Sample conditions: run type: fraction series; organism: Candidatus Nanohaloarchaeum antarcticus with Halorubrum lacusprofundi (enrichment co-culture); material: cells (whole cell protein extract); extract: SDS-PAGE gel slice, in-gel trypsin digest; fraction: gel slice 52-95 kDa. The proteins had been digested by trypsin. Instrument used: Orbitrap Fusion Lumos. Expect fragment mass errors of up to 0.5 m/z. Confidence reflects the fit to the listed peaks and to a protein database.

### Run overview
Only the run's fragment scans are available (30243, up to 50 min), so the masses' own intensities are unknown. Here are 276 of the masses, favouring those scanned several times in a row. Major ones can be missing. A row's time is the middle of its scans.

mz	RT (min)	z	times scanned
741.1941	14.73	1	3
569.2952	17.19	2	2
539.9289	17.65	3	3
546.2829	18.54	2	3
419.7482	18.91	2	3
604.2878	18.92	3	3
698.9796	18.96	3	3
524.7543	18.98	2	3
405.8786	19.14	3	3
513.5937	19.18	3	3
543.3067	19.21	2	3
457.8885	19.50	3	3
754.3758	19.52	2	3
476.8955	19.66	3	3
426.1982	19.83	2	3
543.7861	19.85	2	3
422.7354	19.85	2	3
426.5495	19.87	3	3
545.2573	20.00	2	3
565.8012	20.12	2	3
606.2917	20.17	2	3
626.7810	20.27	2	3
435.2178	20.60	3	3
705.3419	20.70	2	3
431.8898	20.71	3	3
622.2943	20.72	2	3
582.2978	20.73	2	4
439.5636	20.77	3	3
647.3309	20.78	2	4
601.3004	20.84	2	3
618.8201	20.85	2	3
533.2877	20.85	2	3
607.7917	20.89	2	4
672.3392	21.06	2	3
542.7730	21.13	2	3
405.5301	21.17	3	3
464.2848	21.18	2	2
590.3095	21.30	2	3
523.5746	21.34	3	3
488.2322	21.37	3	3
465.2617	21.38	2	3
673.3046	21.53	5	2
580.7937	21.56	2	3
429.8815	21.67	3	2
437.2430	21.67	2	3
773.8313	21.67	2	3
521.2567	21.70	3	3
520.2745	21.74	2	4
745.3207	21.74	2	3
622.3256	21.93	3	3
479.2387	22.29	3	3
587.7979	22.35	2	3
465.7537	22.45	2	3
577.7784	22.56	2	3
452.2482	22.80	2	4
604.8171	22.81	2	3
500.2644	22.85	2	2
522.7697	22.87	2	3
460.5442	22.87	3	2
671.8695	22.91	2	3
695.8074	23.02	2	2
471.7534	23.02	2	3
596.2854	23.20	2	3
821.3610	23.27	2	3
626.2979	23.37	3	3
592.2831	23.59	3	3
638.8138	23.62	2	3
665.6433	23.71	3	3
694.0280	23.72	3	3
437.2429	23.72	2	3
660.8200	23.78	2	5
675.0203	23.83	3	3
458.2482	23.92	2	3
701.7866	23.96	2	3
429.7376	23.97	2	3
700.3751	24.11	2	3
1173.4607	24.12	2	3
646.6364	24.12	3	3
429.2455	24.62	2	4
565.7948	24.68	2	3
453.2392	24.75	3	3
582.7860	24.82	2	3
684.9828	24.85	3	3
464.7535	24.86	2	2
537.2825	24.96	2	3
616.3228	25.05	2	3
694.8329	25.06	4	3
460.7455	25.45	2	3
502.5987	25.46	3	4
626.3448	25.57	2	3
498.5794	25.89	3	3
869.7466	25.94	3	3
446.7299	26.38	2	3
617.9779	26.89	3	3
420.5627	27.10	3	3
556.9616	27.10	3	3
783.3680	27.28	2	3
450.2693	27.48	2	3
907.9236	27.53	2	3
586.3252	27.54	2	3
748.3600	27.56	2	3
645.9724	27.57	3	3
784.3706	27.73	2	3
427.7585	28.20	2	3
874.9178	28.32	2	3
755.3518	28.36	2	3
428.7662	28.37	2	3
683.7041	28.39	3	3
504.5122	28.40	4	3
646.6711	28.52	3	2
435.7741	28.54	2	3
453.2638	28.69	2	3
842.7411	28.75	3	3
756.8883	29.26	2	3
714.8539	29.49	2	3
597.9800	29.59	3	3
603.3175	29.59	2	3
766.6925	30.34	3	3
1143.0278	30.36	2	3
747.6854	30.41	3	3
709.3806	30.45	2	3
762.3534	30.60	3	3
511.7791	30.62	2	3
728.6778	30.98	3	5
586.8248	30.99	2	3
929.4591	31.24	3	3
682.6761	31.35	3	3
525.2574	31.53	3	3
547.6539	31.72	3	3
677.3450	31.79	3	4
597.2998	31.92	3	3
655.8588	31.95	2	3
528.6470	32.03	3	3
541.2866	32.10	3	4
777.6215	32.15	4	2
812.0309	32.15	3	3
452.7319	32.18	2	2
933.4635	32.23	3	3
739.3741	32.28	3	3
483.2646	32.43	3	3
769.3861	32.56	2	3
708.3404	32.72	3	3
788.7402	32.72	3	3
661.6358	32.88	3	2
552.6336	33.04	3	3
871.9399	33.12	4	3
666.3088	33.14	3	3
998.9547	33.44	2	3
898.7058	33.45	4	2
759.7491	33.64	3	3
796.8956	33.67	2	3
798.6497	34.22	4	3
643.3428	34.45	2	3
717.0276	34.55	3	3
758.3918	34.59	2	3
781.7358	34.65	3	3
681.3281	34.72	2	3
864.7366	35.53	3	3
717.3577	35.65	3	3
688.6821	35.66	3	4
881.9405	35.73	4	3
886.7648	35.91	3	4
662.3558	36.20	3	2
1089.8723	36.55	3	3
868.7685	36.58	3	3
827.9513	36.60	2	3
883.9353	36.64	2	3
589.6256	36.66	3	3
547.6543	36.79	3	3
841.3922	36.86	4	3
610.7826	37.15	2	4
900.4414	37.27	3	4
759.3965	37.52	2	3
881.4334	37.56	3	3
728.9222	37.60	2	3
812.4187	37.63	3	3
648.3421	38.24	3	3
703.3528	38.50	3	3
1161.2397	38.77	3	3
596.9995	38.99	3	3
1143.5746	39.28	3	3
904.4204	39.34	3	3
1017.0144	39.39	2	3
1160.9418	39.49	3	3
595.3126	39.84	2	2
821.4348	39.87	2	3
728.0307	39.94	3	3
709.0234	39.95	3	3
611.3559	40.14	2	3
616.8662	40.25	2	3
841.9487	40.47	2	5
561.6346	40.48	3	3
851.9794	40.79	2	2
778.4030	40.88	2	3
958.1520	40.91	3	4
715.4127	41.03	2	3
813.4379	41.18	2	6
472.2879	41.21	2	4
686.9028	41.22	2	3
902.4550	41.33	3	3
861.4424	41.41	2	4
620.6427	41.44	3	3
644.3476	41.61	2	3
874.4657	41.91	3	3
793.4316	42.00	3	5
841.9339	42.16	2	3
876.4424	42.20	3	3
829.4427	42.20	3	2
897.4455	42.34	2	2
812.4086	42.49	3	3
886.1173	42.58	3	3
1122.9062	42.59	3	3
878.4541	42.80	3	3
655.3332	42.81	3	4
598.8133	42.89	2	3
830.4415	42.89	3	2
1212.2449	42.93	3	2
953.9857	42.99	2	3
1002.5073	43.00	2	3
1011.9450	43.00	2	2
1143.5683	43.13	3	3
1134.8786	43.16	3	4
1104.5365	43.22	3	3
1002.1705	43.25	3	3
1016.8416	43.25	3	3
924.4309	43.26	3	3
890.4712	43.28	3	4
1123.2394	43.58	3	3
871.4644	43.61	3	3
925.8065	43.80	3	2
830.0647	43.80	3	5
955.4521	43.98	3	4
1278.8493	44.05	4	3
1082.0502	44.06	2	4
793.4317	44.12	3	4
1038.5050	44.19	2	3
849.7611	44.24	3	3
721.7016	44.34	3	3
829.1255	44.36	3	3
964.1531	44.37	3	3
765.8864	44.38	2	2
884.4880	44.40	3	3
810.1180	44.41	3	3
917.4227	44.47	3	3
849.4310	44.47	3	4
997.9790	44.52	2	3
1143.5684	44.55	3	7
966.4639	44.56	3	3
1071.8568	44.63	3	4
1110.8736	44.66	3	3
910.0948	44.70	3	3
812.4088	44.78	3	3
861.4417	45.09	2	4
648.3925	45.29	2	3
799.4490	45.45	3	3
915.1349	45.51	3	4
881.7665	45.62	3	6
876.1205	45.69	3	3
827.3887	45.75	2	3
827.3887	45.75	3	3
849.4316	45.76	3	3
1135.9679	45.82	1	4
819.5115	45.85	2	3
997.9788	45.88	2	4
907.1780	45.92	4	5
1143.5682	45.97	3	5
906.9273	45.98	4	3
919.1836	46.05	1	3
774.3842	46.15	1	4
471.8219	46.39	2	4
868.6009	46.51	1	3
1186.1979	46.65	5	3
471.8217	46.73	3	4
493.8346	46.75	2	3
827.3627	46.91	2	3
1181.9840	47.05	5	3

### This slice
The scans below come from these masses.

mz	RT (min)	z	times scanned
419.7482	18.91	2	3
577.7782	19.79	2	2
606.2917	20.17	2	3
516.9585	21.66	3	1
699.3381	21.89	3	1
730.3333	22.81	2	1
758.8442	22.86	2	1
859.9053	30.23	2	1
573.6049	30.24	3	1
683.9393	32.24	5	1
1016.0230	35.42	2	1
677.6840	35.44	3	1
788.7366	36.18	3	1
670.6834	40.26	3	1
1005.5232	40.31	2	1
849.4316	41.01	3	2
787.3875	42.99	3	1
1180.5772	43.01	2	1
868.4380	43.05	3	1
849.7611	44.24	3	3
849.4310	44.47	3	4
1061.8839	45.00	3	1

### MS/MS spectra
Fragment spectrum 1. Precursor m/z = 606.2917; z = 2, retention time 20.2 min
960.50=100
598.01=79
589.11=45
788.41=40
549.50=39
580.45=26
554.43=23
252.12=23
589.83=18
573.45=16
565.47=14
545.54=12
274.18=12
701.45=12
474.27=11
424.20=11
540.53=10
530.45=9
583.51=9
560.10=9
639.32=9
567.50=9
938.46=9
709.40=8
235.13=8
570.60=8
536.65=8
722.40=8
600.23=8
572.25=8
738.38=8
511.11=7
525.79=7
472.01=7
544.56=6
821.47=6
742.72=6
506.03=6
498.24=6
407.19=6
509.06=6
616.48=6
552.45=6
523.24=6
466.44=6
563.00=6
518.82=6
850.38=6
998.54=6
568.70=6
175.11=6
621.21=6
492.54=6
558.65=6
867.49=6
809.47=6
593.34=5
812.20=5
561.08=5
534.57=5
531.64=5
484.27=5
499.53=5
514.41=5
Best match: NHD(+57.02)SQVAEVR
Confidence: fairly high, 90%
Runners-up: none
Labelled peaks: y8 (960.50) | y7 (788.41) | y9++ (549.50) | b2 (252.12) | y5 (573.45) | y2 (274.18) | y6 (701.45) | y4 (474.27) | b3 (424.20) | b5 (639.32) | b8 (938.46) | b2-NH3 (235.13) | b6 (738.38) | b4 (511.11) | b3-NH3 (407.19) | y1 (175.11) | b5-H2O (621.21) | b7 (809.47)

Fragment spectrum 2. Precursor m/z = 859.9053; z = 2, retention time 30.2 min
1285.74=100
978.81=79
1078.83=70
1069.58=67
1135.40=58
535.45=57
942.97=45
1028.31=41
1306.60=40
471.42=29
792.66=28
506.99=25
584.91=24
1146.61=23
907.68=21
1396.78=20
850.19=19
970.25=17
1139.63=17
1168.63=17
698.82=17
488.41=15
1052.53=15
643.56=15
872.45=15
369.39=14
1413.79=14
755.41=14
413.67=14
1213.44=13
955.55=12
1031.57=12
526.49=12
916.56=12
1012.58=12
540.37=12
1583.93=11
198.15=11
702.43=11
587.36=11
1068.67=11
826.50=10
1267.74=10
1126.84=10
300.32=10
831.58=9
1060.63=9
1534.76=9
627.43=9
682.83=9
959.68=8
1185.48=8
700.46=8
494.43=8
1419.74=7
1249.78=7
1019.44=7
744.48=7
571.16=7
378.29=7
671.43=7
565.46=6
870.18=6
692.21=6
Best match: IADLC(+57.02)DDSELVAQNR
Confidence: high, 99%
Runners-up: none
Labelled peaks: y11 (1306.60) | y4-NH3 (471.42) | y10 (1146.61) | y4 (488.41) | b8-H2O (872.45) | b13-NH3 (1413.79) | y9 (1031.57) | y8 (916.56) | y5 (587.36) | b3 (300.32) | y13 (1534.76) | y6 (700.46) | y12 (1419.74) | b9 (1019.44) | b6-NH3 (671.43)

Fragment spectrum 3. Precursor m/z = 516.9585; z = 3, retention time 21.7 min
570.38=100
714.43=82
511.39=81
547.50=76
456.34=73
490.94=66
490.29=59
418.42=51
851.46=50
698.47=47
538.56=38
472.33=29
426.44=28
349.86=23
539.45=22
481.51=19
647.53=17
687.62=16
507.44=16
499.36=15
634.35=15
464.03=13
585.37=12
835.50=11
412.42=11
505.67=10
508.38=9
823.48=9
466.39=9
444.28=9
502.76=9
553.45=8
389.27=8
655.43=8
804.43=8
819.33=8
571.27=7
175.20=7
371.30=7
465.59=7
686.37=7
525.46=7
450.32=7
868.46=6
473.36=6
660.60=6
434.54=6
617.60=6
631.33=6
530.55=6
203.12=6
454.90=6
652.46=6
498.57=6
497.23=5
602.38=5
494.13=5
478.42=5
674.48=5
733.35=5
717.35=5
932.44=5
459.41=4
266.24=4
Best match: VRTDIEHKNPALR
Confidence: high, 99%
Runners-up: none
Labelled peaks: y5 (570.38) | b6 (714.43) | b9++ (547.50) | y4 (456.34) | b8++ (490.29) | y7++ (418.42) | b7 (851.46) | y6 (698.47) | b4 (472.33) | b7++ (426.44) | y6++ (349.86) | b8-H2O++ (481.51) | y11++ (647.53) | b5 (585.37) | y7 (835.50) | a4 (444.28) | y5 13C (571.27) | y1 (175.20) | b4 13C (473.36) | b11++ (631.33)

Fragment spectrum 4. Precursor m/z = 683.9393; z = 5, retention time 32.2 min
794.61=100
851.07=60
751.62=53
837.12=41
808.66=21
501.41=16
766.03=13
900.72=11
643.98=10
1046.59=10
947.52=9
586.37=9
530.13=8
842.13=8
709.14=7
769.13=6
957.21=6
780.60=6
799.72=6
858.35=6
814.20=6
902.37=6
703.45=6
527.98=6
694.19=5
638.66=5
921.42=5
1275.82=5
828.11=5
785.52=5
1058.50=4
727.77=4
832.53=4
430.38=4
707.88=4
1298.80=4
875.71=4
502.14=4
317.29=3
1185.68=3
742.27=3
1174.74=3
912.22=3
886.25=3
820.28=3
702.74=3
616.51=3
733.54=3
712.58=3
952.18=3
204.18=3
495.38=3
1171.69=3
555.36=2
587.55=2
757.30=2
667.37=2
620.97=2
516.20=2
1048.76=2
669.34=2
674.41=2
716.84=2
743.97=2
Best match: GARGEDAYTHLDEDGLVNPETKVDESSVLLGK picked at isotope +1
Confidence: high, 98%
Runners-up: none
Labelled peaks: b15++ (794.61) | b16++ (851.07) | y14++ (751.62) | y15++ (808.66) | b14++ (766.03) | b17++ (900.72) | b12++ (643.98) | y10 (1046.59) | y9 (947.52) | b6 or b11++ (586.37) | y7 (703.45) | b9 (921.42) | y12 (1275.82) | b10 (1058.50) | y8 (832.53) | y4 (430.38) | y3 (317.29) | y11 (1174.74) | b8 (820.28) | y6 (616.51) | y2 (204.18) | b11 (1171.69)

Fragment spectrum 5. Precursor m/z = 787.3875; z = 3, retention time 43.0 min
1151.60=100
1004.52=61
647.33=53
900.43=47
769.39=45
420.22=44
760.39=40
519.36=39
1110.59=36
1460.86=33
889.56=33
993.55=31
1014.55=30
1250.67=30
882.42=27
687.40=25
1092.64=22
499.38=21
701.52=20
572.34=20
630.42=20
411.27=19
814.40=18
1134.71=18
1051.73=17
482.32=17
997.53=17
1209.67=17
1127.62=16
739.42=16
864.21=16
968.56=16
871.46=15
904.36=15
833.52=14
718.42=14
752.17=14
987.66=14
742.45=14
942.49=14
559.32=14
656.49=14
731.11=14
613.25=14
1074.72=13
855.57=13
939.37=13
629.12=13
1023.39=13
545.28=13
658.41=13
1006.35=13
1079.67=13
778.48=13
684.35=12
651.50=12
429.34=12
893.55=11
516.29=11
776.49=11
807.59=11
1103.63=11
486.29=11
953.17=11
Best match: EIADENDLPLVFDEIQVGMGR
Confidence: high, 99%
Runners-up: none
Labelled peaks: y10 (1151.60) | y9 (1004.52) | y6 (647.33) | b8 (900.43) | b7-H2O (769.39) | y4 (420.22) | y7 (760.39) | y5 (519.36) | b10 (1110.59) | y13 (1460.86) | y8 (889.56) | y11 (1250.67) | b8-H2O (882.42) | b4-H2O (411.27) | b9 (997.53) | b11 (1209.67) | y8-H2O (871.46) | y7-H2O (742.45) | y13++ (731.11) | y14-H2O++ (778.48) | b4 (429.34)

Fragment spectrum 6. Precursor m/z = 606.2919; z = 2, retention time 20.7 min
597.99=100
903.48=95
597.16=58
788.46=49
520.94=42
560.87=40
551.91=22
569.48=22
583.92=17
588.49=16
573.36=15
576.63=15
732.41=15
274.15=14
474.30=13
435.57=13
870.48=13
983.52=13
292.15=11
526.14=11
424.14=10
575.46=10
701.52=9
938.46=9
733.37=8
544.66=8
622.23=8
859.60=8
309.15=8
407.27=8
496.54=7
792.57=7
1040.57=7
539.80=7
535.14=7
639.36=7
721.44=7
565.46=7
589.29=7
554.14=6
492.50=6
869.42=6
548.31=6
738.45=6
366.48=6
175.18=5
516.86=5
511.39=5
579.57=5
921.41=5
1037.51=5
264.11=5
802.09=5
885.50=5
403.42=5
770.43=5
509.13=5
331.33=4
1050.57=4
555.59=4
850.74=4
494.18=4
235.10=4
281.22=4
Same precursor as scan 1. A modification may sit on another residue here, which would move the fragments between the two sites. Shared peaks include that scan's b6, b8, y1, y2, y4, y5, y6 and y7.
Best match: (+57.02)-NHDSQVAEVR
Confidence: medium, 80%
Runners-up: anything else (very low, 20%)
Labelled peaks: y8 (903.48) | precursor-H2O++ (597.16) | y7 (788.46) | y9++ (520.94) | y5 (573.36) | y2 (274.15) | y4 (474.30) | b2-NH3 (292.15) | b3 (424.14) | y6 (701.52) | b8 (938.46) | b5-NH3 (622.23) | b2 (309.15) | b3-NH3 (407.27) | y9 (1040.57) | b5 (639.36) | b6 (738.45) | y1 (175.18) | b8-NH3 (921.41) | b9 (1037.51) | y8-H2O (885.50) | y7-H2O (770.43) | b4-NH3 (494.18) | a2 (281.22)

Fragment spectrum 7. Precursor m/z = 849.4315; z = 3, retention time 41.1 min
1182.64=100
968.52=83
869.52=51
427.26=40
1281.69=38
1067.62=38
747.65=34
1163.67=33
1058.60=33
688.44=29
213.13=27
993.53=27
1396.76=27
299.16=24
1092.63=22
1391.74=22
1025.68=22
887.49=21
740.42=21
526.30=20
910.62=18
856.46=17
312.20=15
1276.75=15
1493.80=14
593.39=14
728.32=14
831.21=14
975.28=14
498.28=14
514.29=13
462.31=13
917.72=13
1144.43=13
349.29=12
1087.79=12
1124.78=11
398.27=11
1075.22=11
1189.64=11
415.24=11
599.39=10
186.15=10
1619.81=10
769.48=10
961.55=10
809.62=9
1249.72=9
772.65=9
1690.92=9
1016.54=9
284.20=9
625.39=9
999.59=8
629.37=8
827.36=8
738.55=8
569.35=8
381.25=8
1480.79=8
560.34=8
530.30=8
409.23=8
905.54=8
Best match: NAIVVTEEADLDIAVHSAVMSSFK
Confidence: high, 99%
Runners-up: none
Labelled peaks: y11 (1163.67) | y9 (993.53) | b3 (299.16) | y10 (1092.63) | y13 (1391.74) | y19++ (1025.68) | y17++ (910.62) | y8 or b8 (856.46) | y12 (1276.75) | b14++ (728.32) | y18++ (975.28) | y21++ (1124.78) | b4 (398.27) | y20++ (1075.22) | y5 (599.39) | b2 (186.15) | y15 (1619.81) | y7 (769.48) | y16 or b16 (1690.92) | y19-H2O++ (1016.54)

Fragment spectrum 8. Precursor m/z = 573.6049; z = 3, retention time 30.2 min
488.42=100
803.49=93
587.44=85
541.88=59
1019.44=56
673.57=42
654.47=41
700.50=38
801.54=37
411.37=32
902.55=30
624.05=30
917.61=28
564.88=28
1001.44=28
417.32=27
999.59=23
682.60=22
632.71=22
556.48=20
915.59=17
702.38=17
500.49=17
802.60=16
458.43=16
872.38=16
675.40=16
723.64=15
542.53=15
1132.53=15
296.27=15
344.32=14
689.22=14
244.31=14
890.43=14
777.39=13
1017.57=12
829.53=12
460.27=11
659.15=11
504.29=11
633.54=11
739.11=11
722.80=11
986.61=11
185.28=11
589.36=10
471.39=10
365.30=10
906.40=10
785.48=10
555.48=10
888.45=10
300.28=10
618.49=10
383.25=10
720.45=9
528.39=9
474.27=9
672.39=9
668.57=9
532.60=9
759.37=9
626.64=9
Same neutral mass as scan 2, in a different charge state and at about the same time. Shared peaks include scan 2's b3, b9, y4, y5 and y6.
Best match: IADLC(+57.02)DDSELVAQNR
Confidence: high, 99%
Runners-up: none
Labelled peaks: y4 (488.42) | y14++ or b7 (803.49) | y5 (587.44) | b9 (1019.44) | y6 (700.50) | b9-H2O (1001.44) | y3 (417.32) | b10 (1132.53) | b8 (890.43) | y7 (829.53) | b2 (185.28) | b3 (300.28)

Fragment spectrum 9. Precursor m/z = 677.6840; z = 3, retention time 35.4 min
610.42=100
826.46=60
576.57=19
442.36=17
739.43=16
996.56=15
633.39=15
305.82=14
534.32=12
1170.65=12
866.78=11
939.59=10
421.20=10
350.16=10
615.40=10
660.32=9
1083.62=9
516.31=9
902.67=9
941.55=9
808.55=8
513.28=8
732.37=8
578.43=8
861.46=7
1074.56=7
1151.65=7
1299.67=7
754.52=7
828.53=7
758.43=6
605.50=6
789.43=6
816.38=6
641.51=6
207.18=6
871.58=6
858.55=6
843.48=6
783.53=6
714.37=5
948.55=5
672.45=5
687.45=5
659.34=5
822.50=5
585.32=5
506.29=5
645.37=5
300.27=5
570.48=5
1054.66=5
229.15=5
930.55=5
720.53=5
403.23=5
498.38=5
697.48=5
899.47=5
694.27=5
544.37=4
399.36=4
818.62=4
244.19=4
Best match: SFDALVVESSGISEPAPVAR
Confidence: high, 99%
Runners-up: none
Labelled peaks: y6 (610.42) | y8 (826.46) | y4 (442.36) | y7 (739.43) | y10 (996.56) | b6 (633.39) | y6++ (305.82) | b5 (534.32) | y12 (1170.65) | y9 (939.59) | b4 (421.20) | b3 (350.16) | b6-H2O (615.40) | y11 (1083.62) | b5-H2O (516.31) | y8-H2O (808.55) | y5 (513.28) | b7 (732.37) | b8 (861.46) | b11-H2O (1074.56) | y13 (1299.67) | a2 (207.18) | b8-H2O (843.48) | b7-H2O (714.37) | b9 (948.55) | a5 (506.29) | y2-NH3 (229.15) | b9-H2O (930.55) | b4-H2O (403.23)

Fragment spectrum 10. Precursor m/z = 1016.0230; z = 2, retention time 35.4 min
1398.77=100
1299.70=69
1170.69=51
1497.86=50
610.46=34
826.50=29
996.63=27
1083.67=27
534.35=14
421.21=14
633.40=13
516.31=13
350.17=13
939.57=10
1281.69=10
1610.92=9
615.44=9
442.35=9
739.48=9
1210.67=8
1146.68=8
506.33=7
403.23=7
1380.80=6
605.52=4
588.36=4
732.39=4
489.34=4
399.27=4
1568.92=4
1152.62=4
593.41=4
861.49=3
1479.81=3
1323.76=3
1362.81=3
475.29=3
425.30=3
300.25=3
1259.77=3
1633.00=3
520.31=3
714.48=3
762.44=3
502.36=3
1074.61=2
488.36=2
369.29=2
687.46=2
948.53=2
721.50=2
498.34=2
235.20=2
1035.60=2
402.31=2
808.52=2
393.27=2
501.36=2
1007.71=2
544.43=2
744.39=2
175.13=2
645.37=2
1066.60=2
The same neutral mass as scan 9, at another charge and at about the same time. The peaks in common include scan 9's y6, y7, y8, y9, y10, y11, y12 and y13.
Best match: SFDALVVESSGISEPAPVAR
Confidence: high, 99%
Runners-up: none
Labelled peaks: y14 (1398.77) | y13 (1299.70) | y12 (1170.69) | y15 (1497.86) | y6 (610.46) | y8 (826.50) | y10 (996.63) | y11 (1083.67) | b5 (534.35) | b4 (421.21) | b6 (633.40) | b5-H2O (516.31) | b3 (350.17) | y9 (939.57) | y13-H2O (1281.69) | y16 (1610.92) | b6-H2O (615.44) | y4 (442.35) | y7 (739.48) | a5 (506.33) | b4-H2O (403.23) | y14-H2O (1380.80) | a6 (605.52) | b7 (732.39) | y12-H2O (1152.62) | y6-NH3 (593.41) | b8 (861.49) | y15-H2O (1479.81) | y4-NH3 (425.30) | b7-H2O (714.48) | b11-H2O (1074.61) | b9 (948.53) | y7-H2O (721.50) | b2 (235.20) | b10 (1035.60) | y8-H2O (808.52) | a4 (393.27) | y1 (175.13) | y11-NH3 (1066.60)

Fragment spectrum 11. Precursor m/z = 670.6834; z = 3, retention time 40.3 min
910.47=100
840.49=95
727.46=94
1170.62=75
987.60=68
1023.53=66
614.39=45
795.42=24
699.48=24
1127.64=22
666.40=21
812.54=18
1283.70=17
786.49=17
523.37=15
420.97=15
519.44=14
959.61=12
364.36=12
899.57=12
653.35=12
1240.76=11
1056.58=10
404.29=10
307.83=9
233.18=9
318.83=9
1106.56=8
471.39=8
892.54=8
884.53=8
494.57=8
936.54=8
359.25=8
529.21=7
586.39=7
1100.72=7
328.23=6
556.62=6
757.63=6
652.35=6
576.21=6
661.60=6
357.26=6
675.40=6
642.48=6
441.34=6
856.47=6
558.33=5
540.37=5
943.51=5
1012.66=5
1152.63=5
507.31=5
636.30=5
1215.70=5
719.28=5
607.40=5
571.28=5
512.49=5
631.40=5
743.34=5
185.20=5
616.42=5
Best match: RLSPC(+57.02)ILFIDEFDSVAK
Confidence: high, 99%
Runners-up: none
Labelled peaks: y8 (910.47) | b7 (840.49) | b6 (727.46) | y10 (1170.62) | b8 (987.60) | y9 (1023.53) | b5 (614.39) | y7 (795.42) | y6 (666.40) | a7 (812.54) | y11 (1283.70) | b7++ (420.97) | y5 (519.44) | a8 (959.61) | b6++ (364.36) | y4 (404.29) | b5++ (307.83) | b8++ (494.57) | b9 (1100.72) | b3 (357.26) | y11++ (642.48) | y10-H2O (1152.63) | b10 (1215.70) | y9++ (512.49)

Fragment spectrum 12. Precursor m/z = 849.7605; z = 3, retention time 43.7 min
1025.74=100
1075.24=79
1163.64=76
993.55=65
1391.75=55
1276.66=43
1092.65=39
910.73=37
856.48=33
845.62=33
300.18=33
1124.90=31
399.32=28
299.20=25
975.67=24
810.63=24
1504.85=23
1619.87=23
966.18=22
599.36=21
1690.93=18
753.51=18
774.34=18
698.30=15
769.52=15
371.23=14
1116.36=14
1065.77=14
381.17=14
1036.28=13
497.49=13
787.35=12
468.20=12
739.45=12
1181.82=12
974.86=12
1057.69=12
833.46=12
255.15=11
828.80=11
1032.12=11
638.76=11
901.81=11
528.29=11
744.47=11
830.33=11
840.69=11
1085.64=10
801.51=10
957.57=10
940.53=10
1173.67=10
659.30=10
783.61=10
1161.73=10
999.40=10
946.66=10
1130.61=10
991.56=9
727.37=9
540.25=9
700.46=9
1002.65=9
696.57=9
Relative to scan 7, the neutral mass is about 0.99 Da heavier. Recurring here: that scan's y11, y12, y13, y15, y17++, y19++, y20++ and y21++.
Best match: N(+0.98)AIVVTEEADLDIAVHSAVMSSFK
Confidence: low, 60%
Runners-up: anything else (low, 40%)
Labelled peaks: y19++ (1025.74) | y20++ (1075.24) | y11 (1163.64) | y9 (993.55) | y13 (1391.75) | y12 (1276.66) | y10 (1092.65) | y17++ (910.73) | y8 (856.48) | b3 (300.18) | y21++ (1124.90) | b4 (399.32) | y15++ (810.63) | y14 (1504.85) | y15 (1619.87) | b19-H2O++ or y18-H2O++ (966.18) | y5 or b6 (599.36) | y16 (1690.93) | y6 (698.30) | y7 (769.52) | y3 (381.17) | y9++ (497.49) | y4 (468.20) | y18++ or b19++ (974.86) | y12++ (638.76) | y15-H2O++ (801.51) | a7 (700.46) | y13++ (696.57)

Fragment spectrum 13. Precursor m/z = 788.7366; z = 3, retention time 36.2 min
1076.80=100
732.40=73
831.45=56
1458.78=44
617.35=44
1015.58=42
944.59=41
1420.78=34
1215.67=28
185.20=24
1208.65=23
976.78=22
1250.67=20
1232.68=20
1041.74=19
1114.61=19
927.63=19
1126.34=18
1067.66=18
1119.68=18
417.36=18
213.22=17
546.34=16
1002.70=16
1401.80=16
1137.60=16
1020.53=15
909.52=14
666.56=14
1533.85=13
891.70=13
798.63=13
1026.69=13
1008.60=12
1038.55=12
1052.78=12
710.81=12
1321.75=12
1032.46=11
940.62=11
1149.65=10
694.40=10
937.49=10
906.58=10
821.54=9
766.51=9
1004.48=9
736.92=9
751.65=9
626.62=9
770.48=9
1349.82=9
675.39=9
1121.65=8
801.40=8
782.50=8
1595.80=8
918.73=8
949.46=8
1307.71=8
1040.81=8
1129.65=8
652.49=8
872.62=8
Best match: IVAEVADAHGWTVALVDAEGGGAR
Confidence: high, 99%
Runners-up: none
Labelled peaks: y22++ (1076.80) | y8 (732.40) | y9 (831.45) | y15 (1458.78) | y7 (617.35) | y11 (1015.58) | y10 (944.59) | b14 (1420.78) | y13 (1215.67) | a2 (185.20) | y20++ (976.78) | b12 (1250.67) | b12-H2O (1232.68) | y12 (1114.61) | y23++ (1126.34) | y22-H2O++ (1067.66) | y5 (417.36) | b2 (213.22) | y6 (546.34) | y14 (1401.80) | b13-H2O++ (666.56) | b15 (1533.85) | y18++ (891.70) | y16++ (798.63) | b14++ (710.81) | b11 (1149.65) | b9 (906.58) | b13 (1349.82) | b13++ (675.39) | a11 (1121.65) | y16 (1595.80) | y21++ (1040.81)

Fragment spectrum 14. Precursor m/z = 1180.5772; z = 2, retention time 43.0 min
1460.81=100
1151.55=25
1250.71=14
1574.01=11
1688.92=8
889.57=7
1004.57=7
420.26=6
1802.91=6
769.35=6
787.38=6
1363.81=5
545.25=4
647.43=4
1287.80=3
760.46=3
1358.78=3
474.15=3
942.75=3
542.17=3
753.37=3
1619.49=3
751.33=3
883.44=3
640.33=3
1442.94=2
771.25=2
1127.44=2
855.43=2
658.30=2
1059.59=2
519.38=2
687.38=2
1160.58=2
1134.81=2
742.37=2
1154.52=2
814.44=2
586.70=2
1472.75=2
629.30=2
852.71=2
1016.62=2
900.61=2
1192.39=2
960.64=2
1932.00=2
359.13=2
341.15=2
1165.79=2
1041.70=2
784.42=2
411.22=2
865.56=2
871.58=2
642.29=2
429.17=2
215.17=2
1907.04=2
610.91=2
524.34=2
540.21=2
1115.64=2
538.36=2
The same neutral mass as scan 5, at another charge and at about the same time. Recurring here: that scan's y5, y6, y7, y8, y9, y10, y11 and y13.
Best match: EIADENDLPLVFDEIQVGMGR
Confidence: high, 99%
Runners-up: none
Labelled peaks: y13 (1460.81) | y10 (1151.55) | y11 (1250.71) | y14 (1574.01) | y15 (1688.92) | y8 (889.57) | y9 (1004.57) | y4 (420.26) | y16 (1802.91) | b7-H2O (769.35) | b7 (787.38) | y12 (1363.81) | y6 (647.43) | y7 (760.46) | b8-NH3 (883.44) | y13-H2O (1442.94) | y19++ (1059.59) | y5 (519.38) | y7-H2O (742.37) | y6-H2O (629.30) | b8 (900.61) | y17 (1932.00) | b4-H2O (411.22)

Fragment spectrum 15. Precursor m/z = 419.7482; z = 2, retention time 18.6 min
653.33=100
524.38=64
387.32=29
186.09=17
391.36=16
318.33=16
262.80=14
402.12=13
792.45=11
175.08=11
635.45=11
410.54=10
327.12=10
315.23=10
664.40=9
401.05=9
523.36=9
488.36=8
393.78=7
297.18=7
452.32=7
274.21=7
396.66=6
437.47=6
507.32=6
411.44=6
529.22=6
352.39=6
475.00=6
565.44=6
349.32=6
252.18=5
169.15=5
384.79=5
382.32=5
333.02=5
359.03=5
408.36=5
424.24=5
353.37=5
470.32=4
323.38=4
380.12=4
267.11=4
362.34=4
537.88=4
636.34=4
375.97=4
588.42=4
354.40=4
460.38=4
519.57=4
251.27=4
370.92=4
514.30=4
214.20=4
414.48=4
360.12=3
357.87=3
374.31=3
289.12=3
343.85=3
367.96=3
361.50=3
Best match: GKEHIVR
Confidence: high, 99%
Runners-up: none
Labelled peaks: y5 (653.33) | y4 (524.38) | y3 (387.32) | b2 (186.09) | y6++ (391.36) | y5-H2O++ (318.33) | y4++ (262.80) | y1 (175.08) | y5-H2O (635.45) | y5++ (327.12) | b3 (315.23) | b6 (664.40) | b3-H2O (297.18) | b4 (452.32) | y2 (274.21) | y4-NH3 (507.32) | b5 (565.44) | b2-NH3 (169.15) | a4 (424.24)

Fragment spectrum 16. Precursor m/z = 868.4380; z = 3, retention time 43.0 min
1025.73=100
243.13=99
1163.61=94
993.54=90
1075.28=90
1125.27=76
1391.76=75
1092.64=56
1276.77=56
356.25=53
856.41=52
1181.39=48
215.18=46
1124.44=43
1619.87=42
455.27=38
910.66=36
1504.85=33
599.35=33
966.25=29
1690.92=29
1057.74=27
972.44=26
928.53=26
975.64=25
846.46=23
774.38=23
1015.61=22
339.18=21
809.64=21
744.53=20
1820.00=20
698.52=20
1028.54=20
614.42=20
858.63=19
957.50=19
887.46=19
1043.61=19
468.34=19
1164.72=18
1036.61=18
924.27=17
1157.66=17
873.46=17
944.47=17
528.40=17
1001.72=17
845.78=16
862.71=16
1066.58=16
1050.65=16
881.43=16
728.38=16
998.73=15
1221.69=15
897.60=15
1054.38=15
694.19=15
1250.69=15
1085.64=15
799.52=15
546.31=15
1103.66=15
Compared with scan 7, the neutral mass is about 57.02 Da heavier. The peaks in common include scan 7's y11, y12, y13, y15, y17++, y19++, y20++ and y21++. Shifted by that mass: scan 7's b2 to 243.13, b3 to 356.25, b4 to 455.27.
Best match: (+57.02)-NAIVVTEEADLDIAVHSAVMSSFK
Confidence: low, 60%
Runners-up: anything else (low, 40%)
Labelled peaks: y19++ (1025.73) | b2 (243.13) | y11 (1163.61) | y9 (993.54) | y20++ (1075.28) | y13 (1391.76) | y10 (1092.64) | y12 (1276.77) | b3 (356.25) | y8 (856.41) | y22++ (1181.39) | a2 (215.18) | y21++ (1124.44) | y15 (1619.87) | b4 (455.27) | y17++ (910.66) | y14 (1504.85) | y5 (599.35) | y18-H2O++ (966.25) | y16 (1690.92) | b3-NH3 (339.18) | y17 (1820.00) | y6 (698.52) | y4 (468.34) | y11 13C (1164.72) | b18-H2O++ (944.47) | y16++ (845.78) | precursor-H2O+++ (862.71)

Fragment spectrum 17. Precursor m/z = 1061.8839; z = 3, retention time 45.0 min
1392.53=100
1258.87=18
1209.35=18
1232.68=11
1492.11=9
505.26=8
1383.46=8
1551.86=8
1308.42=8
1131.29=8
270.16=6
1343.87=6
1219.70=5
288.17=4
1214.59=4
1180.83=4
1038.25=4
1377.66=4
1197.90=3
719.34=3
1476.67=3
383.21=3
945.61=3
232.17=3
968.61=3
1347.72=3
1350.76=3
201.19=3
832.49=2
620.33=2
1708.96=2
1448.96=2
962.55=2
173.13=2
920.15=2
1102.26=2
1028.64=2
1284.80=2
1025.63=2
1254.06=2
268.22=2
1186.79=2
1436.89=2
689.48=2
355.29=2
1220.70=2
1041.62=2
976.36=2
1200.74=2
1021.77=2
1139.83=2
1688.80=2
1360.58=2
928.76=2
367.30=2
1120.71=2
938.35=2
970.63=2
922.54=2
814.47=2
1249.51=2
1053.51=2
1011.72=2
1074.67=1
Best match: SLSIPAVVGVGESLREIEDGTELLVDGTDGR
Confidence: high, 99%
Runners-up: none
Labelled peaks: y27++ (1392.53) | y24++ (1258.87) | y23++ (1209.35) | y12 (1232.68) | y29++ (1492.11) | y5 (505.26) | y27-H2O++ (1383.46) | y25++ (1308.42) | y21++ (1131.29) | b3-H2O (270.16) | y26++ (1343.87) | b3 (288.17) | y12-H2O (1214.59) | y22++ (1180.83) | y19++ (1038.25) | y7 (719.34) | y14 (1476.67) | b4-H2O (383.21) | y9 (945.61) | y2 (232.17) | y13 (1347.72) | b2 (201.19) | y8 (832.49) | y6 (620.33) | b11-H2O (962.55) | a2 (173.13)

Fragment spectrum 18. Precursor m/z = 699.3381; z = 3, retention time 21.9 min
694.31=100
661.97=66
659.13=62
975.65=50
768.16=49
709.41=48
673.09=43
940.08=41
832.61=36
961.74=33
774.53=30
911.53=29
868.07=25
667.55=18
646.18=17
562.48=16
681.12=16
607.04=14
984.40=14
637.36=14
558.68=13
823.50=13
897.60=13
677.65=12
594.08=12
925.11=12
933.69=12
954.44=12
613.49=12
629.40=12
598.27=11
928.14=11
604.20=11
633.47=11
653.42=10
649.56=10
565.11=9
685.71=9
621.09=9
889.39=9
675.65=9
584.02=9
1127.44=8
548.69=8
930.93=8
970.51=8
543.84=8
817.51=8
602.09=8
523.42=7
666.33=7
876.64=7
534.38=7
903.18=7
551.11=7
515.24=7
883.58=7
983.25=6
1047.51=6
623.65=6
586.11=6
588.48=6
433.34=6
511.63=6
Best match: RVSGPPDGGVERDPDEASGAK
Confidence: high, 99%
Runners-up: none
Labelled peaks: y14++ (694.31) | b13++ (661.97) | b20++ (975.65) | b15++ (768.16) | b7 (709.41) | b19++ (940.08) | b16++ (832.61) | y8 (774.53) | b18++ (911.53) | b17++ (868.07) | y6 (562.48) | y12++ (637.36) | b9 (823.50) | y7 (677.65) | y9 (889.39) | y20++ (970.51) | y10++ (523.42) | y5 (433.34)

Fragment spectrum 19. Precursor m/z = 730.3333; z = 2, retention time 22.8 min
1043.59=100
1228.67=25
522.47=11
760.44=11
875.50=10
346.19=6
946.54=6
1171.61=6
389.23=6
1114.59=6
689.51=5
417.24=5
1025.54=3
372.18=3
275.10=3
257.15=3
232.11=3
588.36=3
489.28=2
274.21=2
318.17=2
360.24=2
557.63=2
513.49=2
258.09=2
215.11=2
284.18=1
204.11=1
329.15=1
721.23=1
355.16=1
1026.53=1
Best match: AC(+57.02)GGAPADATVENAR
Confidence: high, 99%
Runners-up: none
Labelled peaks: y10 (1043.59) | y13 (1228.67) | y10++ (522.47) | y7 (760.44) | y8 (875.50) | b4 (346.19) | y9 (946.54) | y12 (1171.61) | a5 (389.23) | y11 (1114.59) | y6 (689.51) | b5 (417.24) | y10-H2O (1025.54) | b2 (232.11) | y5 (588.36) | y4 (489.28) | y3 (360.24) | a2 (204.11)

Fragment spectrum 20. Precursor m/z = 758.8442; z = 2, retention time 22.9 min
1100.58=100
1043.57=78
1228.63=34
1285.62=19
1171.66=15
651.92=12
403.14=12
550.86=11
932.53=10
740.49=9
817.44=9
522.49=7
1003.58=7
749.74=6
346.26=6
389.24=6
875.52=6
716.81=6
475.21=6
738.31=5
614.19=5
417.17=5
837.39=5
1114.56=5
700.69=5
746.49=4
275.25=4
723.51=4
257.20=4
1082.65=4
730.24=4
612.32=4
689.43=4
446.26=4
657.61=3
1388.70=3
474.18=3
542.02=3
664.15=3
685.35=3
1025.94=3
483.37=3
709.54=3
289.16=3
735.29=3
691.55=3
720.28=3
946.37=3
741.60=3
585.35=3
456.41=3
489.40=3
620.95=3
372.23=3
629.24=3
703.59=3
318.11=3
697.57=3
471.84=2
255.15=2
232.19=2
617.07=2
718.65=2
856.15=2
Best match: unassigned

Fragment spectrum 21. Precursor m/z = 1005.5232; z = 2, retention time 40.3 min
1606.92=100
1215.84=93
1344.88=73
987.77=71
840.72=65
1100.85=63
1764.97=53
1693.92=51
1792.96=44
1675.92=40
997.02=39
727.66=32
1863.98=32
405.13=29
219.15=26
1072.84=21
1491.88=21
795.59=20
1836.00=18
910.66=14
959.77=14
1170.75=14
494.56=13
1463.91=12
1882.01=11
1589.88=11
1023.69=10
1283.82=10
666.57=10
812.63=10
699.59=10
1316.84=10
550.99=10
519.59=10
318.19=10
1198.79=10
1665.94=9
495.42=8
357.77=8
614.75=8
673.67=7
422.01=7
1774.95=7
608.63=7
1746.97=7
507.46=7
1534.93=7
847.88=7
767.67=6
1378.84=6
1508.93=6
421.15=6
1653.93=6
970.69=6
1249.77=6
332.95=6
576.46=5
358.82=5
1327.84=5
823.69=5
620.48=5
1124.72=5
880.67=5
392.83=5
The same neutral mass as scan 11, in a different charge state and at about the same time. Recurring here: scan 11's b10, y5, y6, y7, y8, y9, y10 and y11.
Best match: RLSPC(+57.02)ILFIDEFDSVAK
Confidence: high, 99%
Runners-up: none
Labelled peaks: b13 (1606.92) | b10 (1215.84) | b11 (1344.88) | b8 (987.77) | b7 (840.72) | b9 (1100.85) | b14 (1693.92) | b15 (1792.96) | b14-H2O (1675.92) | b6 (727.66) | b16 (1863.98) | a9 (1072.84) | b12 (1491.88) | y7 (795.59) | y16-H2O or a16 (1836.00) | y8 (910.66) | a8 (959.77) | y10 (1170.75) | b8++ (494.56) | a12 (1463.91) | b13-NH3 (1589.88) | y9 (1023.69) | y11 (1283.82) | y6 (666.57) | a7 (812.63) | a6 (699.59) | a11 (1316.84) | b9++ (550.99) | y5 (519.59) | b10-NH3 (1198.79) | a14 (1665.94) | b15-H2O (1774.95) | b10++ (608.63) | b14++ (847.88) | y12-H2O (1378.84) | y14 (1653.93) | b8-NH3 (970.69) | b11-NH3 (1327.84) | b7-NH3 (823.69)

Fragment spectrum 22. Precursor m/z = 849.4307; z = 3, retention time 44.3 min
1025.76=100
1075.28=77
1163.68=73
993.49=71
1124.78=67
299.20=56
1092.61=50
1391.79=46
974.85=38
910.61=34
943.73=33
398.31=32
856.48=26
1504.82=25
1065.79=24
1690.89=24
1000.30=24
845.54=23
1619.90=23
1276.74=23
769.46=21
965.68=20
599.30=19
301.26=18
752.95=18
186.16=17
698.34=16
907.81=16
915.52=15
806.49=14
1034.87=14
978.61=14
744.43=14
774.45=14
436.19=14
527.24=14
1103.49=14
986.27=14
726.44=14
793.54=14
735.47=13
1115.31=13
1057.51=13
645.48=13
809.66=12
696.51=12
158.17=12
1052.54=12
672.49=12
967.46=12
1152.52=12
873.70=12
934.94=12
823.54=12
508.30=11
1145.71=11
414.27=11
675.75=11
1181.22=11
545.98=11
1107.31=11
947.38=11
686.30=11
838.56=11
The same precursor as scan 7, but 3 min later. The peaks in common include that scan's y11, y12, y13, y15, y17++, y19++, y20++ and y21++.
Best match: NAIVVTEEADLDIAVHSAVMSSFK
Confidence: high, 99%
Runners-up: none
Labelled peaks: y19++ (1025.76) | y20++ (1075.28) | y11 (1163.68) | y9 (993.49) | y21++ (1124.78) | b3 (299.20) | y10 (1092.61) | y13 (1391.79) | b19++ or y18++ (974.85) | y17++ (910.61) | b4 (398.31) | y8 or b8 (856.48) | y14 (1504.82) | y16 or b16 (1690.89) | y15 (1619.90) | y12 (1276.74) | y7 (769.46) | b19-H2O++ (965.68) | y5 (599.30) | y14++ (752.95) | b2 (186.16) | y6 (698.34) | y13++ (696.51) | a2 (158.17) | y11-H2O (1145.71) | y22++ (1181.22) | b8-H2O or y8-H2O (838.56)

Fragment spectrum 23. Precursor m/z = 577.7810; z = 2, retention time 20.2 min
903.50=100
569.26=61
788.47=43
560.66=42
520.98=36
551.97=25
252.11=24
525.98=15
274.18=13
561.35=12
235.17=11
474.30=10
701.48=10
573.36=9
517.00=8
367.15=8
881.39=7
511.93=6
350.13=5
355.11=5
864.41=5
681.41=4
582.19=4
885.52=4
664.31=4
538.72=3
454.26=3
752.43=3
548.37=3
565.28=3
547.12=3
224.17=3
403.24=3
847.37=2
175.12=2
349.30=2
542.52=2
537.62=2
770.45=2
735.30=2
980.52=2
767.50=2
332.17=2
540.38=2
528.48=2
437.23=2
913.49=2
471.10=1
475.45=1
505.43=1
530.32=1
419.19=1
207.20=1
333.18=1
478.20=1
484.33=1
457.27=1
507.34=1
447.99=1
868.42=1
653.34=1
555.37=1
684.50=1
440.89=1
Relative to scan 1, the neutral mass is about 57.02 Da lighter. Recurring here: scan 1's b2, y1, y2, y4, y5, y6 and y7. Moved by the same mass: scan 1's b3 to 367.15, b4 to 454.26, b5 to 582.19, b6 to 681.41, b7 to 752.43.
Best match: NHDSQVAEVR
Confidence: high, 99%
Runners-up: none
Labelled peaks: y8 (903.50) | precursor-H2O++ (569.26) | y7 (788.47) | y9++ (520.98) | b2 (252.11) | y2 (274.18) | b2-NH3 (235.17) | y4 (474.30) | y6 (701.48) | y5 (573.36) | b3 (367.15) | b8 (881.39) | b3-NH3 (350.13) | b8-NH3 (864.41) | b6 (681.41) | b5 (582.19) | y8-H2O (885.52) | b6-NH3 (664.31) | b4 (454.26) | b7 (752.43) | b5-NH3 (565.28) | a2 (224.17) | y3 (403.24) | y1 (175.12) | y7-H2O (770.45) | y4 13C (475.45)

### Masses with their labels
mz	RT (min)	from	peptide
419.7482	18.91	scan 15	GKEHIVR
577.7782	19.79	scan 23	NHDSQVAEVR
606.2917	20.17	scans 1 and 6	NHD(+57.02)SQVAEVR
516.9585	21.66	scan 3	VRTDIEHKNPALR
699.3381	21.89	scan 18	RVSGPPDGGVERDPDEASGAK
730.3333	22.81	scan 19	AC(+57.02)GGAPADATVENAR
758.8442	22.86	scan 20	unlabelled
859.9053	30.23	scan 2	IADLC(+57.02)DDSELVAQNR
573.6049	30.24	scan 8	IADLC(+57.02)DDSELVAQNR
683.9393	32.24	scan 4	GARGEDAYTHLDEDGLVNPETKVDESSVLLGK picked at isotope +1
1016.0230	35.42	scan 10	SFDALVVESSGISEPAPVAR
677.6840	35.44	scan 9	SFDALVVESSGISEPAPVAR
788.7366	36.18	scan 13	IVAEVADAHGWTVALVDAEGGGAR
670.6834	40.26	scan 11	RLSPC(+57.02)ILFIDEFDSVAK
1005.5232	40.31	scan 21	RLSPC(+57.02)ILFIDEFDSVAK
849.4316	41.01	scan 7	NAIVVTEEADLDIAVHSAVMSSFK
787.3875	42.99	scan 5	EIADENDLPLVFDEIQVGMGR
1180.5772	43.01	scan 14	EIADENDLPLVFDEIQVGMGR
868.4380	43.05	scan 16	(+57.02)-NAIVVTEEADLDIAVHSAVMSSFK (uncertain)
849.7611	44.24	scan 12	N(+0.98)AIVVTEEADLDIAVHSAVMSSFK (uncertain)
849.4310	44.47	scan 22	NAIVVTEEADLDIAVHSAVMSSFK
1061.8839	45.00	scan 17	SLSIPAVVGVGESLREIEDGTELLVDGTDGR